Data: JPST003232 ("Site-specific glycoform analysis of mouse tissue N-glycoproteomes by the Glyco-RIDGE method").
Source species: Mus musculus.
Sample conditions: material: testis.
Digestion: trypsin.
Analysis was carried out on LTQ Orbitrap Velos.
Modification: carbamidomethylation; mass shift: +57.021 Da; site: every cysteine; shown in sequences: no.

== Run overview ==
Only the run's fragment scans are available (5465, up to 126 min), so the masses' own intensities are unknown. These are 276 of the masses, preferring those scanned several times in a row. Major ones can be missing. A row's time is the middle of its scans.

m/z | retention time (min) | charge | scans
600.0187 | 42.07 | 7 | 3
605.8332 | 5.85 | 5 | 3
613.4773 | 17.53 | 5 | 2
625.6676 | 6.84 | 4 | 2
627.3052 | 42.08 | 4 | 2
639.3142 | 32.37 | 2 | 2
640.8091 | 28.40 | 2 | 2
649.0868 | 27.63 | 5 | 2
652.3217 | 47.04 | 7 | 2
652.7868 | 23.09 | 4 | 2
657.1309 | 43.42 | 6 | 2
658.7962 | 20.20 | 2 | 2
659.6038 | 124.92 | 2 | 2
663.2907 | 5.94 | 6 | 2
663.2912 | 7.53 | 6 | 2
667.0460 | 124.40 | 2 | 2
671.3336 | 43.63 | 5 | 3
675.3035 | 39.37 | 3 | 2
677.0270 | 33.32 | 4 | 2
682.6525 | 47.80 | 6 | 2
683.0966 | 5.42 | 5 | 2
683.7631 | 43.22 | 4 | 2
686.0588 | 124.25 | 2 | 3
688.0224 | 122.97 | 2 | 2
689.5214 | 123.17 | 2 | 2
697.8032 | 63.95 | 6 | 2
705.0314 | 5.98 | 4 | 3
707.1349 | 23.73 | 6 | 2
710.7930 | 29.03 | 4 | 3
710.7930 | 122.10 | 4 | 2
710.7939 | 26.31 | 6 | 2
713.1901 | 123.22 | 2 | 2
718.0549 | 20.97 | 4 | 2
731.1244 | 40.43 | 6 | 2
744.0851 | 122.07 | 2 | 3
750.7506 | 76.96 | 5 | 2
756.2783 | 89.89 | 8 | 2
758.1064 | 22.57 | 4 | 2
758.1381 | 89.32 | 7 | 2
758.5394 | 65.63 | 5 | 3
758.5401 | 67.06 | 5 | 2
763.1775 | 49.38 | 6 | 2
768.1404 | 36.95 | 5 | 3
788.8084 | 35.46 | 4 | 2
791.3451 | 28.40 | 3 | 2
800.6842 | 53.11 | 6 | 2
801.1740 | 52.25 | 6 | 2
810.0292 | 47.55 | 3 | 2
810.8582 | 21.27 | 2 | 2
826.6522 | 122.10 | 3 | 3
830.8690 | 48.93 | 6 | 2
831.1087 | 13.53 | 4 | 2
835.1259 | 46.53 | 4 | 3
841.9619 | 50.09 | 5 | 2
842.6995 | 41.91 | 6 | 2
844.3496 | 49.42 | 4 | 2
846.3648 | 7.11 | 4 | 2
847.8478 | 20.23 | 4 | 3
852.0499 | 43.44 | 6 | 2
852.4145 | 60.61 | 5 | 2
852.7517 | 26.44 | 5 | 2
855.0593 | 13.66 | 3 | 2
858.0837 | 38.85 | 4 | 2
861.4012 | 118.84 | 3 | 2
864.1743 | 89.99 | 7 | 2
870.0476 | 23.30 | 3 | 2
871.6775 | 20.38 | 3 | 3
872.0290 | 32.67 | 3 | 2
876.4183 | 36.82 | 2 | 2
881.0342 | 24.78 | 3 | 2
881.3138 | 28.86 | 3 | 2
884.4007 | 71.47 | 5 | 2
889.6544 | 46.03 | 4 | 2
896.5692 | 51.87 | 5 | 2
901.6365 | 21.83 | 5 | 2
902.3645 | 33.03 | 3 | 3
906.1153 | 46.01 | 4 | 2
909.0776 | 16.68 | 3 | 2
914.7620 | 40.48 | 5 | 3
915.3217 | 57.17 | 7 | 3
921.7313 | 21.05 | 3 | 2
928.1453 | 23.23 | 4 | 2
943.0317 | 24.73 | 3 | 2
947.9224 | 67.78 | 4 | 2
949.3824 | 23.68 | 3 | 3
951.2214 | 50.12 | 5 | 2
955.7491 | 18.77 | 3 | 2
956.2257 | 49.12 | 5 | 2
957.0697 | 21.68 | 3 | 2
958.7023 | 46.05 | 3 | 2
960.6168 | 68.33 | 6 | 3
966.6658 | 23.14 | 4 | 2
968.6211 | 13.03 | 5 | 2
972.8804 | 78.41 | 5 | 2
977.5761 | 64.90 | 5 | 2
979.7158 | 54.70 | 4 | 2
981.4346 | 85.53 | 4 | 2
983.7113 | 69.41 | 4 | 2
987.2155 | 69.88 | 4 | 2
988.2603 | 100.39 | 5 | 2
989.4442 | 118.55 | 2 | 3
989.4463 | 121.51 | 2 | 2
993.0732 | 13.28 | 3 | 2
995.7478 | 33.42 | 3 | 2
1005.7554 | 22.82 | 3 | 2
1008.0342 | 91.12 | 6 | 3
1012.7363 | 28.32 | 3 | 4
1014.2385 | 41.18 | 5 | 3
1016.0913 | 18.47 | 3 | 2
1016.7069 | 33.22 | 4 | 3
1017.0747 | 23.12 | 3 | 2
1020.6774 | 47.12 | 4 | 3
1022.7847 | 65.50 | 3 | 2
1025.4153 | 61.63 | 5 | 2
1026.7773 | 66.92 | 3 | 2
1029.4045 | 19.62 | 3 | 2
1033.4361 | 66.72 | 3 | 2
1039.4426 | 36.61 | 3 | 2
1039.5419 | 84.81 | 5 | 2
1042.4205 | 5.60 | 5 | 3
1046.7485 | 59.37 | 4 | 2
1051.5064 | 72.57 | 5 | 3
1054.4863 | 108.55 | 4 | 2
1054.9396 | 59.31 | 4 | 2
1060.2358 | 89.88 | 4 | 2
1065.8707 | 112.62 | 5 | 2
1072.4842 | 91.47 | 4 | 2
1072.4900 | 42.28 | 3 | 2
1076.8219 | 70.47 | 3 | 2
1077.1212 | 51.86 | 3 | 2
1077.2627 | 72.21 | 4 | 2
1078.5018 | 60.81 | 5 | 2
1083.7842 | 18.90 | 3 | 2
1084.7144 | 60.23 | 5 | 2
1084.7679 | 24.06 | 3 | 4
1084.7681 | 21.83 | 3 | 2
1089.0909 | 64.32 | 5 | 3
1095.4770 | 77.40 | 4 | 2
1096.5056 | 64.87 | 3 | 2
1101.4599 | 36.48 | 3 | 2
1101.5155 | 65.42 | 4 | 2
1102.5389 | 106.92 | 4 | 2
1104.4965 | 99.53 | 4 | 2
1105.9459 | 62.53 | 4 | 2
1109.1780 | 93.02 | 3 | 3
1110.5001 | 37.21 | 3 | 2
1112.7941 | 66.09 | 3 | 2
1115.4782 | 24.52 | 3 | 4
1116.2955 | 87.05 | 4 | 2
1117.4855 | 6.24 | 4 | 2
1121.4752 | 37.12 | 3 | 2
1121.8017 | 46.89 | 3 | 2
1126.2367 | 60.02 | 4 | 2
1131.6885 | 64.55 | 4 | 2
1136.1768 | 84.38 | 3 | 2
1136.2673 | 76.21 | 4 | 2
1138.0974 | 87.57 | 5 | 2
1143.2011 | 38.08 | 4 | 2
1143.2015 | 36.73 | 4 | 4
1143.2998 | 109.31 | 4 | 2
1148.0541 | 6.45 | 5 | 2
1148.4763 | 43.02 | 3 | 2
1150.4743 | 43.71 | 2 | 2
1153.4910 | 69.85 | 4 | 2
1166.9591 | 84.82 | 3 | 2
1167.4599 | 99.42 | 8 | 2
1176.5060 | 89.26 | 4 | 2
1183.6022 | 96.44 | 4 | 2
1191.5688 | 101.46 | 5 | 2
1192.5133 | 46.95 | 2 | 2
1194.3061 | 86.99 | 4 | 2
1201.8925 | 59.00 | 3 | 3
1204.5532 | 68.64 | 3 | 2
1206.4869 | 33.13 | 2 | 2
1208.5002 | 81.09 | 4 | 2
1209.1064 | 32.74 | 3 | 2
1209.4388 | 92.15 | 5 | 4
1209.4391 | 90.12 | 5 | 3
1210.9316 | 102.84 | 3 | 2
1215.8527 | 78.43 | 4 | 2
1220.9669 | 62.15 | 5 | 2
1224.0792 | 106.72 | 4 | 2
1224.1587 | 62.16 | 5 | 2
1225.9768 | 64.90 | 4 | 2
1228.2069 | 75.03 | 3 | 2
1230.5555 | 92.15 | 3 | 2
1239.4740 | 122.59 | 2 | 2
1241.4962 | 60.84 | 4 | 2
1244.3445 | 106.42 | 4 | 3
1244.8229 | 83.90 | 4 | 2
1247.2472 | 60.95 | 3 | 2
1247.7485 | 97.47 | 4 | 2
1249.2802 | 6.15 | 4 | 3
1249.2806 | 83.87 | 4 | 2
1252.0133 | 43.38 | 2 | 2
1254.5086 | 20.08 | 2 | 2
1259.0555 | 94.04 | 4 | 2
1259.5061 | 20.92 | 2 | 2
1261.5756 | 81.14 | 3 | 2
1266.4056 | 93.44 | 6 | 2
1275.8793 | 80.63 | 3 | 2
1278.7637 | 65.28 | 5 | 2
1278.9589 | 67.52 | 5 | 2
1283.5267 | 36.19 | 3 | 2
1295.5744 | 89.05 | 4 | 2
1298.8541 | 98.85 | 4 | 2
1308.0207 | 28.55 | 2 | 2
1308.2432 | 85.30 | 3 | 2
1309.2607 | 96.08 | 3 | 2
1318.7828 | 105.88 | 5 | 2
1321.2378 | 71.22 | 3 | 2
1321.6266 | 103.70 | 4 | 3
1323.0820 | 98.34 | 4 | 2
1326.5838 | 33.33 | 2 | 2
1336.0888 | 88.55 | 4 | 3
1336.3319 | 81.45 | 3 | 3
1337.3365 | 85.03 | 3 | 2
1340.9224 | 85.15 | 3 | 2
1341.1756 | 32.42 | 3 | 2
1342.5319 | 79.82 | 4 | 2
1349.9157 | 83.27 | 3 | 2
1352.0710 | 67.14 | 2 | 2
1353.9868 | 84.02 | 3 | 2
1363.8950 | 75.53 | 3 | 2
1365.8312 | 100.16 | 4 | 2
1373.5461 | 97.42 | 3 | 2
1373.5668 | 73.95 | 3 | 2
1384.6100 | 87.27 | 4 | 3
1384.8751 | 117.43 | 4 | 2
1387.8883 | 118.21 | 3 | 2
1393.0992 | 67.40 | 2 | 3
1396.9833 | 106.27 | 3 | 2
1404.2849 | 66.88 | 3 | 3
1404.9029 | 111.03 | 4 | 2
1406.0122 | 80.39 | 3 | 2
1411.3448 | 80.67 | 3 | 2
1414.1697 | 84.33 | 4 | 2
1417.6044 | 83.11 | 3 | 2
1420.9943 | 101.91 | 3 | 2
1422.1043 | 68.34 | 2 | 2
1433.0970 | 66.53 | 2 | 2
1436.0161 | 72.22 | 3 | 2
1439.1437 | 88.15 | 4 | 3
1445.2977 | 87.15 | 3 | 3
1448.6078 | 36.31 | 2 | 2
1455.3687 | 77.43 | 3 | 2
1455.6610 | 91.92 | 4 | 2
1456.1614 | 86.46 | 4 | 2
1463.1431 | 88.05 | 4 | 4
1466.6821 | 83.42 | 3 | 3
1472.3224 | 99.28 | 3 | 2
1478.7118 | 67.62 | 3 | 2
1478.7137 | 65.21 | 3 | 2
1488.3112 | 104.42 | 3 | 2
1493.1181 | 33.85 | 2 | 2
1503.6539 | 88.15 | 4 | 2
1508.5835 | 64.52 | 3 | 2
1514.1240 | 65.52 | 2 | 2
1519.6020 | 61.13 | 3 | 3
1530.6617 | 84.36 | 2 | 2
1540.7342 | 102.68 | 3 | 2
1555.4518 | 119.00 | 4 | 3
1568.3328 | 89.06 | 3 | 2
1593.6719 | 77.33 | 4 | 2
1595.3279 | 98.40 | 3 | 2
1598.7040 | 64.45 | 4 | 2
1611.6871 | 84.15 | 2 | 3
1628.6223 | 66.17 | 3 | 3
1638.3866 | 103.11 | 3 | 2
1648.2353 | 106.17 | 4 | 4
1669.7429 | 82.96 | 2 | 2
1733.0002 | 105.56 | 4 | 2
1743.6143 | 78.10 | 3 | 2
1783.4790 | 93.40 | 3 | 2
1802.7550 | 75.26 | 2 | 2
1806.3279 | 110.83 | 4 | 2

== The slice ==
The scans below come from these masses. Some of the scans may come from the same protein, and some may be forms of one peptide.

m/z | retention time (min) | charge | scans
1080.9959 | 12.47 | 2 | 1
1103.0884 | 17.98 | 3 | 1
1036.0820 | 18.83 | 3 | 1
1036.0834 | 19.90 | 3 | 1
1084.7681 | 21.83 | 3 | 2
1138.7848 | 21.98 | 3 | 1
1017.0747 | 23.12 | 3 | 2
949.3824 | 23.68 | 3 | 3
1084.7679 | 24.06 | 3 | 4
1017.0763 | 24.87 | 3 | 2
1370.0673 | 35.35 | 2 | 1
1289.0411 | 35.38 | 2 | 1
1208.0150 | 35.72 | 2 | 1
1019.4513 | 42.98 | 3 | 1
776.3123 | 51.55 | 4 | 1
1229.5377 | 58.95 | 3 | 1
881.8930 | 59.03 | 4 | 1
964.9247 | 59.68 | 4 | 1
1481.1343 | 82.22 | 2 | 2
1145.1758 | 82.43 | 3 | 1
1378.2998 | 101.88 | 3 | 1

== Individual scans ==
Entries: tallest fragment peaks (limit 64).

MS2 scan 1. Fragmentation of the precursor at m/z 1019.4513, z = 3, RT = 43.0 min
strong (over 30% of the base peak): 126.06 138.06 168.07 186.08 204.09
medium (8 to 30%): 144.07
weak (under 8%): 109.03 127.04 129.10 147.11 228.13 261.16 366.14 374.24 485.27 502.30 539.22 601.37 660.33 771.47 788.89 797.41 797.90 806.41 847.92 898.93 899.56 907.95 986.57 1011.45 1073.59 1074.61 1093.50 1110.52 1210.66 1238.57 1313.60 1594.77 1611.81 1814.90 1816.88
Interpretation: EASNHSSGAGLVQINK with an N-glycan of about 1445 Da, composition not settled (fairly confident, 90%)
Explained peaks: 129.10: y1-H2O+, 138.06: HexNAc fragment, 144.07: HexNAc fragment, 147.11: y1+, 168.07: HexNAc-2H2O, 186.08: HexNAc-H2O, 204.09: HexNAc, 228.13: VQ internal, 261.16: y2+, 366.14: HexHexNAc, 374.24: y3+, 485.27: y4-NH3+, 502.30: y4+, 539.22: b5+, 601.37: y5+, 771.47: y7+, 806.41: Y0++, 907.95: Y1++, 986.57: y10+, 1011.45: b11+, 1073.59: y11+, 1093.50: b12-NH3+, 1110.52: b12+, 1210.66: y12+, 1238.57: b13+, 1611.81: Y0+, 1814.90: Y1+

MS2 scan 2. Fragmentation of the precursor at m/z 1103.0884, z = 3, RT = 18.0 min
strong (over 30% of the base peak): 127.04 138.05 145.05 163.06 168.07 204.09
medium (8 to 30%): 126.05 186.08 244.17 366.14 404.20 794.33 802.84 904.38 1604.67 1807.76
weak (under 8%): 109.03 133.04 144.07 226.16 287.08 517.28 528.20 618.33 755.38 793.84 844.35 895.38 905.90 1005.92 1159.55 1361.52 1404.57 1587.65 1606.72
Interpretation: GSCNTESN(HexNAc2Hex8)HTLCPK (fairly confident, 90%)
Explained peaks: 133.04: immonium C(cam), 138.05: HexNAc fragment, 144.07: HexNAc fragment, 168.07: HexNAc-2H2O, 186.08: HexNAc-H2O, 204.09: HexNAc, 226.16: y2-H2O+, 244.17: y2+, 287.08: b3-H2O+, 366.14: HexHexNAc, 404.20: y3+, 517.28: y4+, 528.20: Hex2HexNAc, 618.33: y5+, 755.38: y6+, 802.84: Y0++, 904.38: Y1++, 1005.92: Y2++, 1361.52: b12+, 1604.67: Y0+, 1807.76: Y1+

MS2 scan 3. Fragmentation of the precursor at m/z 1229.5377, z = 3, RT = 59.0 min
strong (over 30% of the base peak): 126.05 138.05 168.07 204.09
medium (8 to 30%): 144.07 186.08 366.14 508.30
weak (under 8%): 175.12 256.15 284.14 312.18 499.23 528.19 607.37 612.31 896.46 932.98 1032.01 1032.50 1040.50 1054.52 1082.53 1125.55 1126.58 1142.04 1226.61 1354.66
Interpretation: AGSPWINQTAGTSSDVPVHR carrying about 1607 Da of N-glycan of unsettled composition (fairly confident, 90%)
Explained peaks: 138.05: HexNAc fragment, 144.07: HexNAc fragment, 168.07: HexNAc-2H2O, 175.12: y1+, 186.08: HexNAc-H2O, 204.09: HexNAc, 256.15: PW-CO internal, 284.14: PW internal, 312.18: y2+, 366.14: HexHexNAc, 499.23: b5+, 508.30: y4+, 528.19: Hex2HexNAc, 607.37: y5+, 612.31: b6+, 896.46: y8+, 932.98: y17++, 1040.50: Y0++, 1054.52: y10+, 1125.55: y11+, 1142.04: Y1++, 1226.61: y12+, 1354.66: y13+

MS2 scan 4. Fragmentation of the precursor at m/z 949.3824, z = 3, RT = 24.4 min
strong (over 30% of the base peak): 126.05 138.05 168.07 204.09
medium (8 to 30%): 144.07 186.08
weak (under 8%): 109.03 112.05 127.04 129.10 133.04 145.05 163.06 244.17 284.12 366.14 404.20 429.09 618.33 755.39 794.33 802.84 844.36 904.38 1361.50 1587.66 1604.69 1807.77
Interpretation: GSCNTESNHTLCPK with an N-glycan of about 1241 Da, composition not settled (fairly confident, 90%)
Explained peaks: 129.10: y1-H2O+, 133.04: immonium C(cam), 138.05: HexNAc fragment, 144.07: HexNAc fragment, 168.07: HexNAc-2H2O, 186.08: HexNAc-H2O, 204.09: HexNAc, 244.17: y2+, 366.14: HexHexNAc, 404.20: y3+, 618.33: y5+, 755.39: y6+, 802.84: Y0++, 904.38: Y1++, 1604.69: Y0+, 1807.77: Y1+

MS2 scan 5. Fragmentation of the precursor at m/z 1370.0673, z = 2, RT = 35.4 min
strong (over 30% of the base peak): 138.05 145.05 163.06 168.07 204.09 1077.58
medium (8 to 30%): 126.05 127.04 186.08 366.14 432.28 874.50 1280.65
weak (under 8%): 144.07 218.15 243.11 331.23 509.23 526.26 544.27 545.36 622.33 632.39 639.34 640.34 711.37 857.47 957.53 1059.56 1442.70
Interpretation: GN(HexNAc2Hex9)ASLTLAK (fairly confident, 90%)
Explained peaks: 138.05: HexNAc fragment, 144.07: HexNAc fragment, 168.07: HexNAc-2H2O, 186.08: HexNAc-H2O, 204.09: HexNAc, 218.15: y2+, 243.11: b3+, 331.23: y3+, 366.14: HexHexNAc, 432.28: y4+, 526.26: b6-H2O+, 544.27: b6+, 545.36: y5+, 632.39: y6+, 639.34: b7-H2O+, 711.37: b8-NH3+, 874.50: Y0+, 1077.58: Y1+, 1280.65: Y2+, 1442.70: Y3+

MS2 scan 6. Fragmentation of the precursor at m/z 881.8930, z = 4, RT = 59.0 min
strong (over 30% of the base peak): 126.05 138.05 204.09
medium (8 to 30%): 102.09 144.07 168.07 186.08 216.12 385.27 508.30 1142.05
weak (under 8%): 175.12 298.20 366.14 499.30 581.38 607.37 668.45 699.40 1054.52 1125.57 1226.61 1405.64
Interpretation: AGSPWINQTAGTSSDVPVHR carrying about 1445 Da of N-glycan of unsettled composition (fairly confident, 90%)
Explained peaks: 138.05: HexNAc fragment, 144.07: HexNAc fragment, 168.07: HexNAc-2H2O, 175.12: y1+, 186.08: HexNAc-H2O, 204.09: HexNAc, 366.14: HexHexNAc, 508.30: y4+, 607.37: y5+, 1054.52: y10+, 1125.57: y11+, 1142.05: Y1++, 1226.61: y12+, 1405.64: Y4++

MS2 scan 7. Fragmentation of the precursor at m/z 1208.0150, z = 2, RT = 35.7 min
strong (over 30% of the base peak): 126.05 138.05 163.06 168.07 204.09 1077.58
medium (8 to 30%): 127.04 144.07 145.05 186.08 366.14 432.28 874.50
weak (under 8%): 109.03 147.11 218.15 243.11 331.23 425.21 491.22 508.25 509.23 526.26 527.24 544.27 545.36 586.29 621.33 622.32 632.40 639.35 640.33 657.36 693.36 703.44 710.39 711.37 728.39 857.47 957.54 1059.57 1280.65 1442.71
Interpretation: GN(HexNAc2Hex7)ASLTLAK (fairly confident, 90%)
Explained peaks: 138.05: HexNAc fragment, 144.07: HexNAc fragment, 147.11: y1+, 168.07: HexNAc-2H2O, 186.08: HexNAc-H2O, 204.09: HexNAc, 218.15: y2+, 243.11: b3+, 331.23: y3+, 366.14: HexHexNAc, 425.21: b5-H2O+, 432.28: y4+, 526.26: b6-H2O+, 527.24: b6-NH3+, 544.27: b6+, 545.36: y5+, 632.40: y6+, 639.35: b7-H2O+, 640.33: b7-NH3+, 657.36: b7+, 703.44: y7+, 711.37: b8-NH3+, 728.39: b8+, 874.50: Y0+, 1077.58: Y1+, 1280.65: Y2+, 1442.71: Y3+

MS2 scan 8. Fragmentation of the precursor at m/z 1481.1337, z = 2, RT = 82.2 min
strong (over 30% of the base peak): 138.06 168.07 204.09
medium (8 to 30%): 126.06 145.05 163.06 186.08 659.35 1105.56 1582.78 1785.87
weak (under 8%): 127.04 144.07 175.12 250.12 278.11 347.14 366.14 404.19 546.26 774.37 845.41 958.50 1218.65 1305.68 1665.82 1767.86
Interpretation: N(HexNAc2Hex6)YSIFLADINQER (fairly confident, 90%)
Explained peaks: 138.06: HexNAc fragment, 144.07: HexNAc fragment, 168.07: HexNAc-2H2O, 175.12: y1+, 186.08: HexNAc-H2O, 204.09: HexNAc, 250.12: a2+, 278.11: b2+, 347.14: b3-H2O+, 366.14: HexHexNAc, 546.26: y4+, 659.35: y5+, 774.37: y6+, 845.41: y7+, 958.50: y8+, 1105.56: y9+, 1218.65: y10+, 1305.68: y11+, 1582.78: Y0+, 1785.87: Y1+

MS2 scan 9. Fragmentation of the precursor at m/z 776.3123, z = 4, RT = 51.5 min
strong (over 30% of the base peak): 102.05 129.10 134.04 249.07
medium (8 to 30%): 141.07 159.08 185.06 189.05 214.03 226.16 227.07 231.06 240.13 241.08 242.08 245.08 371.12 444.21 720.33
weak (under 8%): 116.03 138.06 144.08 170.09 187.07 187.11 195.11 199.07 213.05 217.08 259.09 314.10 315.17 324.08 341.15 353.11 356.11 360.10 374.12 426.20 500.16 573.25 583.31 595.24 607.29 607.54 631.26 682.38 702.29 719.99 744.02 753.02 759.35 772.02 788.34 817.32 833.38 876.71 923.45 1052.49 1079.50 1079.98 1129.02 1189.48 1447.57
Interpretation: none found

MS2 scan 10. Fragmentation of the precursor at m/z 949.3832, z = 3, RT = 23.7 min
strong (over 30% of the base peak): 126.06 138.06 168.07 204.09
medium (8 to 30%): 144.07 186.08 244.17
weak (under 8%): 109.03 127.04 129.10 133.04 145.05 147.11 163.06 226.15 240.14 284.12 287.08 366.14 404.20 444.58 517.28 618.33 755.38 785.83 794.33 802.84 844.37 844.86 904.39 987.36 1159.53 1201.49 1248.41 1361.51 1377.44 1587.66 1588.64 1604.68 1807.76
Interpretation: GSCNTESNHTLCPK with an N-glycan of about 1241 Da, composition not settled (fairly confident, 90%)
Explained peaks: 129.10: y1-H2O+, 133.04: immonium C(cam), 138.06: HexNAc fragment, 144.07: HexNAc fragment, 147.11: y1+, 168.07: HexNAc-2H2O, 186.08: HexNAc-H2O, 204.09: HexNAc, 226.15: y2-H2O+, 244.17: y2+, 287.08: b3-H2O+, 366.14: HexHexNAc, 404.20: y3+, 517.28: y4+, 618.33: y5+, 755.38: y6+, 802.84: Y0++, 904.39: Y1++, 987.36: b9+, 1201.49: b11+, 1361.51: b12+, 1604.68: Y0+, 1807.76: Y1+

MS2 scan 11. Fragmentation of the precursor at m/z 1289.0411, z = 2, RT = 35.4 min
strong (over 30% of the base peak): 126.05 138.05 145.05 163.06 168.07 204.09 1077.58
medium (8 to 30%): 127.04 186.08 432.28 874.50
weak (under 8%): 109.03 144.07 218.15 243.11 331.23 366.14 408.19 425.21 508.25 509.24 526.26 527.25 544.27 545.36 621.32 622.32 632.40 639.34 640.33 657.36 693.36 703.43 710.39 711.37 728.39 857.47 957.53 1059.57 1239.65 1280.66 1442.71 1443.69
Interpretation: GN(HexNAc2Hex8)ASLTLAK (fairly confident, 90%)
Explained peaks: 138.05: HexNAc fragment, 144.07: HexNAc fragment, 168.07: HexNAc-2H2O, 186.08: HexNAc-H2O, 204.09: HexNAc, 218.15: y2+, 243.11: b3+, 331.23: y3+, 366.14: HexHexNAc, 425.21: b5-H2O+, 432.28: y4+, 526.26: b6-H2O+, 527.25: b6-NH3+, 544.27: b6+, 545.36: y5+, 632.40: y6+, 639.34: b7-H2O+, 640.33: b7-NH3+, 657.36: b7+, 703.43: y7+, 710.39: b8-H2O+, 711.37: b8-NH3+, 728.39: b8+, 874.50: Y0+, 1077.58: Y1+, 1280.66: Y2+, 1442.71: Y3+

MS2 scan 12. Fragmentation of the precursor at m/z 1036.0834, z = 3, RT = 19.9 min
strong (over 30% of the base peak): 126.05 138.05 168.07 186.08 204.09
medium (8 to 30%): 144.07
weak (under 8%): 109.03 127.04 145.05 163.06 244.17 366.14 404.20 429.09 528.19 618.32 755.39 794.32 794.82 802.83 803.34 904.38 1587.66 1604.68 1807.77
Interpretation: GSCNTESN(HexNAc5Hex3)HTLCPK (fairly confident, 90%)
Explained peaks: 138.05: HexNAc fragment, 144.07: HexNAc fragment, 168.07: HexNAc-2H2O, 186.08: HexNAc-H2O, 204.09: HexNAc, 244.17: y2+, 366.14: HexHexNAc, 404.20: y3+, 528.19: Hex2HexNAc, 618.32: y5+, 755.39: y6+, 802.83: Y0++, 803.34: Y0++ M+1, 904.38: Y1++, 1604.68: Y0+, 1807.77: Y1+

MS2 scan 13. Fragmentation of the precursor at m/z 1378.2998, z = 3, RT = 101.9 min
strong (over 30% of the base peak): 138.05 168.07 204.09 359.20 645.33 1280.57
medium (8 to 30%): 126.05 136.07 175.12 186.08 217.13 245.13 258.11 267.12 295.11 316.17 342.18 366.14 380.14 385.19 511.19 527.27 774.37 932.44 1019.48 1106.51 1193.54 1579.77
Interpretation: MYTDIQEPMLNAAQEQFGGNPFASLVSSSSSAEGTQPSR (fairly confident, 90%)
Explained peaks: 136.07: immonium Y, 175.12: y1+, 245.13: y2-NH3+, 258.11: QE internal, 267.12: a2+, 295.11: b2+, 316.17: PFA internal, 342.18: y3-NH3+, 359.20: y3+, 380.14: YTD internal, 511.19: b4+, 527.27: PMLNA internal, 645.33: y6+, 774.37: y7+, 932.44: y9+, 1019.48: y10+, 1106.51: y11+, 1193.54: y12+, 1280.57: y13+, 1579.77: y16+

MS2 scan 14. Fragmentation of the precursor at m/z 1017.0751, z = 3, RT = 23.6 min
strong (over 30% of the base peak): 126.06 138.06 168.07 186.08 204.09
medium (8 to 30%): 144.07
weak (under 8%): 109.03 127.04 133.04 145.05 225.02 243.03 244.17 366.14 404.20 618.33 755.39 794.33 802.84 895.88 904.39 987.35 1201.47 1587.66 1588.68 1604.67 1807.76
Interpretation: GSCNTESNHTLCPK, glycosylated (about 1445 Da of glycan, composition uncertain) (fairly confident, 90%)
Explained peaks: 133.04: immonium C(cam), 138.06: HexNAc fragment, 144.07: HexNAc fragment, 168.07: HexNAc-2H2O, 186.08: HexNAc-H2O, 204.09: HexNAc, 244.17: y2+, 366.14: HexHexNAc, 404.20: y3+, 618.33: y5+, 755.39: y6+, 802.84: Y0++, 904.39: Y1++, 987.35: b9+, 1201.47: b11+, 1604.67: Y0+, 1807.76: Y1+

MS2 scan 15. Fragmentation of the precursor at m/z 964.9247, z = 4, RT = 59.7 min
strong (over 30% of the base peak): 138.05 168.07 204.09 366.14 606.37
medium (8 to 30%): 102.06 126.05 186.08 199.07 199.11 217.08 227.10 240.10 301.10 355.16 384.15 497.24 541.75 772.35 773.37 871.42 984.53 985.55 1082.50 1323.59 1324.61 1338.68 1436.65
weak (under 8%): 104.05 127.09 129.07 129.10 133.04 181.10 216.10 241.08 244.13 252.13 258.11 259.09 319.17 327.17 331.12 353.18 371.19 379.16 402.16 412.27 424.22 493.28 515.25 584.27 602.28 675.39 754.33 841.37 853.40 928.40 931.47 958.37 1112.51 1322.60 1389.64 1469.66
Interpretation: EGTNLSQESMSEEQPTATASENVPEQPPDS(ph)PPHKK (tentative, 60%); something unlisted (tentative, 40%)
Explained peaks: 102.06: a1+, 104.05: immonium M, 129.10: y1-H2O+, 244.13: ATA internal, 327.17: QPT internal, 331.12: SEN internal, 355.16: EQP internal, 371.19: PTAT internal, 384.15: b4-H2O+, 402.16: b4+, 412.27: y3+, 497.24: b5-H2O+, 515.25: b5+, 541.75: y9++, 584.27: b6-H2O+, 602.28: b6+, 606.37: y5+, 675.39: y6-H3PO4+, 773.37: y6+, 841.37: b8-H2O+, 928.40: b9-H2O+, 984.53: y9-H3PO4+, 1082.50: y9+, 1322.60: y11-NH3+, 1338.68: y12-H3PO4+, 1436.65: y12+

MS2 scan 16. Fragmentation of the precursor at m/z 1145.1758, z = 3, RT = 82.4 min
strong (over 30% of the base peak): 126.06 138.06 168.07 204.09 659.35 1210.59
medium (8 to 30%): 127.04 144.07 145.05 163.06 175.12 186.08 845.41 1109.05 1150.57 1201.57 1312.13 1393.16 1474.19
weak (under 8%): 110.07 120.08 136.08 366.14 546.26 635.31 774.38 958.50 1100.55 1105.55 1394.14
Interpretation: ESVYRN(HexNAc2Hex5)YSIFLADINQER (fairly confident, 90%)
Explained peaks: 120.08: immonium F, 136.08: immonium Y, 138.06: HexNAc fragment, 144.07: HexNAc fragment, 168.07: HexNAc-2H2O, 175.12: y1+, 186.08: HexNAc-H2O, 204.09: HexNAc, 366.14: HexHexNAc, 546.26: y4+, 635.31: b5+, 659.35: y5+, 774.38: y6+, 845.41: y7+, 958.50: y8+, 1105.55: y9+, 1109.05: Y0++, 1210.59: Y1++, 1312.13: Y2++, 1393.16: Y3++, 1474.19: Y4++

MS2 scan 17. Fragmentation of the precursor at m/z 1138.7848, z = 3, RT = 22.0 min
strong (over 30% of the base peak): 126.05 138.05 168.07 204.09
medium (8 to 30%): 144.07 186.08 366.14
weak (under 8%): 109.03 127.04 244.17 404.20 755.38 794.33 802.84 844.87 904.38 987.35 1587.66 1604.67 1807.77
Interpretation: GSCNTESNHTLCPK plus an N-glycan near 1810 Da; its composition is open (fairly confident, 90%)
Explained peaks: 138.05: HexNAc fragment, 144.07: HexNAc fragment, 168.07: HexNAc-2H2O, 186.08: HexNAc-H2O, 204.09: HexNAc, 244.17: y2+, 366.14: HexHexNAc, 404.20: y3+, 755.38: y6+, 802.84: Y0++, 904.38: Y1++, 987.35: b9+, 1604.67: Y0+, 1807.77: Y1+

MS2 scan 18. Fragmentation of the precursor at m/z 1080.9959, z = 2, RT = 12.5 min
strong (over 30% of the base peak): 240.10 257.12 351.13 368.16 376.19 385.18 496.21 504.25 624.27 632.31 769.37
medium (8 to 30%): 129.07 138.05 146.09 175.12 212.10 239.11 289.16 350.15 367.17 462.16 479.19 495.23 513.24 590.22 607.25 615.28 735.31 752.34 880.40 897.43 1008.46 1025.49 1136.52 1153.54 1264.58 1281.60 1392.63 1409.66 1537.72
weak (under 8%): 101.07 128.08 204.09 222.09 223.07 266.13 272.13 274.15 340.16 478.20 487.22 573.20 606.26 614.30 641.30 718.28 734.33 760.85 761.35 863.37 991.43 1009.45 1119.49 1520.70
Interpretation: (pyro)-QQQQQQQQQQQHQQSNR (confident, 99%)
Explained peaks: 101.07: immonium Q, 175.12: y1+, 212.10: a2+, 222.09: b2-H2O+, 223.07: b2-NH3+, 240.10: b2+, 257.12: QQ internal, 266.13: QH internal, 272.13: y2-NH3+, 289.16: y2+, 340.16: a3+, 350.15: b3-H2O+, 351.13: b3-NH3+, 368.16: b3+, 376.19: y3+, 385.18: QQQ internal, 478.20: b4-H2O+, 479.19: b4-NH3+, 487.22: y4-NH3+, 496.21: b4+, 504.25: y4+, 513.24: y8++, 606.26: b5-H2O+, 607.25: b5-NH3+, 614.30: y5-H2O+, 615.28: y5-NH3+, 624.27: b5+, 632.31: y5+, 641.30: y10++, 734.33: b6-H2O+, 735.31: b6-NH3+, 752.34: b6+, 760.85: y12-NH3++, 769.37: y6+, 863.37: b7-NH3+, 880.40: b7+, 897.43: y7+, 991.43: b8-NH3+, 1008.46: b8+, 1025.49: y8+, 1119.49: b9-NH3+, 1153.54: y9+, 1264.58: b10+, 1281.60: y10+, 1392.63: b11+, 1409.66: y11+, 1520.70: y12-NH3+, 1537.72: y12+

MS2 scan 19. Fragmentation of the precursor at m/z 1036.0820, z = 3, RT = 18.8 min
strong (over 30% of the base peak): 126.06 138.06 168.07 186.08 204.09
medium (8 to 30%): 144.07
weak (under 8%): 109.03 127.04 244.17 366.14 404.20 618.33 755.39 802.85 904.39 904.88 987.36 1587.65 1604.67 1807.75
Interpretation: GSCNTESN(HexNAc5Hex3)HTLCPK (fairly confident, 90%)
Explained peaks: 138.06: HexNAc fragment, 144.07: HexNAc fragment, 168.07: HexNAc-2H2O, 186.08: HexNAc-H2O, 204.09: HexNAc, 244.17: y2+, 366.14: HexHexNAc, 404.20: y3+, 618.33: y5+, 755.39: y6+, 904.39: Y1++, 987.36: b9+, 1604.67: Y0+, 1807.75: Y1+

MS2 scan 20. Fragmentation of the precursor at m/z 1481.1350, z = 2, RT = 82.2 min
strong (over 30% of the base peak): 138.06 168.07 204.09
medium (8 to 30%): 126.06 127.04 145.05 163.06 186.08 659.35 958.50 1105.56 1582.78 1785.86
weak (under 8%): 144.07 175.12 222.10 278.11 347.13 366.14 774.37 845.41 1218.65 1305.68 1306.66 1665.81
Interpretation: N(HexNAc2Hex6)YSIFLADINQER (fairly confident, 90%)
Explained peaks: 138.06: HexNAc fragment, 144.07: HexNAc fragment, 168.07: HexNAc-2H2O, 175.12: y1+, 186.08: HexNAc-H2O, 204.09: HexNAc, 278.11: b2+, 347.13: b3-H2O+, 366.14: HexHexNAc, 659.35: y5+, 774.37: y6+, 845.41: y7+, 958.50: y8+, 1105.56: y9+, 1218.65: y10+, 1305.68: y11+, 1582.78: Y0+, 1785.86: Y1+

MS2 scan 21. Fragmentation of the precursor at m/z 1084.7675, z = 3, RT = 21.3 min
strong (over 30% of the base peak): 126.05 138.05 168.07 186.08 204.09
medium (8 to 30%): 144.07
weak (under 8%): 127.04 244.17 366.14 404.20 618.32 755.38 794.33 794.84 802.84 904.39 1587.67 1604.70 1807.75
Interpretation: GSCNTESNHTLCPK plus an N-glycan near 1648 Da; its composition is open (fairly confident, 90%)
Explained peaks: 138.05: HexNAc fragment, 144.07: HexNAc fragment, 168.07: HexNAc-2H2O, 186.08: HexNAc-H2O, 204.09: HexNAc, 244.17: y2+, 366.14: HexHexNAc, 404.20: y3+, 618.32: y5+, 755.38: y6+, 802.84: Y0++, 904.39: Y1++, 1604.70: Y0+, 1807.75: Y1+

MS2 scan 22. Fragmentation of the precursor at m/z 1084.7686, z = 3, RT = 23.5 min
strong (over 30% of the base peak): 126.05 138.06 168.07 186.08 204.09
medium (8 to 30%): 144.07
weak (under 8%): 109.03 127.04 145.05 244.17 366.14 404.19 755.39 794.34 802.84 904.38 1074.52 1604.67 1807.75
Interpretation: GSCNTESNHTLCPK, glycosylated (about 1648 Da of glycan, composition uncertain) (fairly confident, 90%)
Explained peaks: 138.06: HexNAc fragment, 144.07: HexNAc fragment, 168.07: HexNAc-2H2O, 186.08: HexNAc-H2O, 204.09: HexNAc, 244.17: y2+, 366.14: HexHexNAc, 404.19: y3+, 755.39: y6+, 802.84: Y0++, 904.38: Y1++, 1604.67: Y0+, 1807.75: Y1+

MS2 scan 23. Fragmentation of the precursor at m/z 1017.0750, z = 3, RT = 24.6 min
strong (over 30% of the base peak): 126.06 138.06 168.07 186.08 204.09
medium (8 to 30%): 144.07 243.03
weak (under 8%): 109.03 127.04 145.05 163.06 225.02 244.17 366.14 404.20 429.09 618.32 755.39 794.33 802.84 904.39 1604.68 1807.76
Interpretation: GSCNTESNHTLCPK with an N-glycan of about 1445 Da, composition not settled (fairly confident, 90%)
Explained peaks: 138.06: HexNAc fragment, 144.07: HexNAc fragment, 168.07: HexNAc-2H2O, 186.08: HexNAc-H2O, 204.09: HexNAc, 244.17: y2+, 366.14: HexHexNAc, 404.20: y3+, 618.32: y5+, 755.39: y6+, 802.84: Y0++, 904.39: Y1++, 1604.68: Y0+, 1807.76: Y1+

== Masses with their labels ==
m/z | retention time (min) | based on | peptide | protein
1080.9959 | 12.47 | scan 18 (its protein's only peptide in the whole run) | (pyro)-QQQQQQQQQQQHQQSNR | Gigyf2 (rests on one peptide)
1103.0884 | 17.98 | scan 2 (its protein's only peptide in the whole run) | GSCNTESN(HexNAc2Hex8)HTLCPK | Lypd10 (rests on one peptide)
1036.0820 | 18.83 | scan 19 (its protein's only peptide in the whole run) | GSCNTESN(HexNAc5Hex3)HTLCPK | Lypd10 (rests on one peptide)
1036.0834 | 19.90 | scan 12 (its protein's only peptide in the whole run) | GSCNTESN(HexNAc5Hex3)HTLCPK | Lypd10 (rests on one peptide)
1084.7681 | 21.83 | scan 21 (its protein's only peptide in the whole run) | GSCNTESNHTLCPK plus an N-glycan near 1648 Da; its composition is open | Lypd10 (rests on one peptide)
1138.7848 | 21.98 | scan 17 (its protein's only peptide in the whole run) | GSCNTESNHTLCPK plus an N-glycan near 1810 Da; its composition is open | Lypd10 (rests on one peptide)
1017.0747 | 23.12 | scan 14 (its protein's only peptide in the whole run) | GSCNTESNHTLCPK carrying about 1445 Da of N-glycan of unsettled composition | Lypd10 (rests on one peptide)
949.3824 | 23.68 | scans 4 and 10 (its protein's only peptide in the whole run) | GSCNTESNHTLCPK carrying about 1241 Da of N-glycan of unsettled composition | Lypd10 (rests on one peptide)
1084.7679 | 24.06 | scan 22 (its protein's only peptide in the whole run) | GSCNTESNHTLCPK carrying about 1648 Da of N-glycan of unsettled composition | Lypd10 (rests on one peptide)
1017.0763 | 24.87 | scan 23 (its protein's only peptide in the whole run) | GSCNTESNHTLCPK, glycosylated (about 1445 Da of glycan, composition uncertain) | Lypd10 (rests on one peptide)
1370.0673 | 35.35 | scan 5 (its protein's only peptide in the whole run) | GN(HexNAc2Hex9)ASLTLAK | Leukocyte surface antigen CD47 (Q9D9W5) (rests on one peptide)
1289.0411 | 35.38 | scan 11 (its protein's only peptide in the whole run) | GN(HexNAc2Hex8)ASLTLAK | Leukocyte surface antigen CD47 (Q9D9W5) (rests on one peptide)
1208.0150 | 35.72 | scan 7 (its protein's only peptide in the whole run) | GN(HexNAc2Hex7)ASLTLAK | Leukocyte surface antigen CD47 (Q9D9W5) (rests on one peptide)
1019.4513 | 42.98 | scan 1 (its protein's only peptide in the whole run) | EASNHSSGAGLVQINK carrying about 1445 Da of N-glycan of unsettled composition | M6pr (rests on one peptide)
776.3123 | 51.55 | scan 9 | unknown | -
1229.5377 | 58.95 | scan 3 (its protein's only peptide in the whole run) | AGSPWINQTAGTSSDVPVHR carrying about 1607 Da of N-glycan of unsettled composition | Prss50 (rests on one peptide)
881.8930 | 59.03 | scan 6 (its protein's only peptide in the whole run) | AGSPWINQTAGTSSDVPVHR, glycosylated (about 1445 Da of glycan, composition uncertain) | Prss50 (rests on one peptide)
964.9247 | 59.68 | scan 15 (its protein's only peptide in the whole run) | EGTNLSQESMSEEQPTATASENVPEQPPDS(ph)PPHKK (uncertain) | Pwwp3b, if the peptide is right (rests on one peptide)
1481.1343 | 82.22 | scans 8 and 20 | N(HexNAc2Hex6)YSIFLADINQER | Ppt1
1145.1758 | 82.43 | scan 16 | ESVYRN(HexNAc2Hex5)YSIFLADINQER | Ppt1
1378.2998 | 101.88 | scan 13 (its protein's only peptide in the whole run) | MYTDIQEPMLNAAQEQFGGNPFASLVSSSSSAEGTQPSR | Ubqln1 (rests on one peptide)

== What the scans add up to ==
- Scans 8, 16 and 20: 2 peptides of Palmitoyl-protein thioesterase 1 (Ppt1, O88531). These scans cover residues 192-209 of its 306 residues.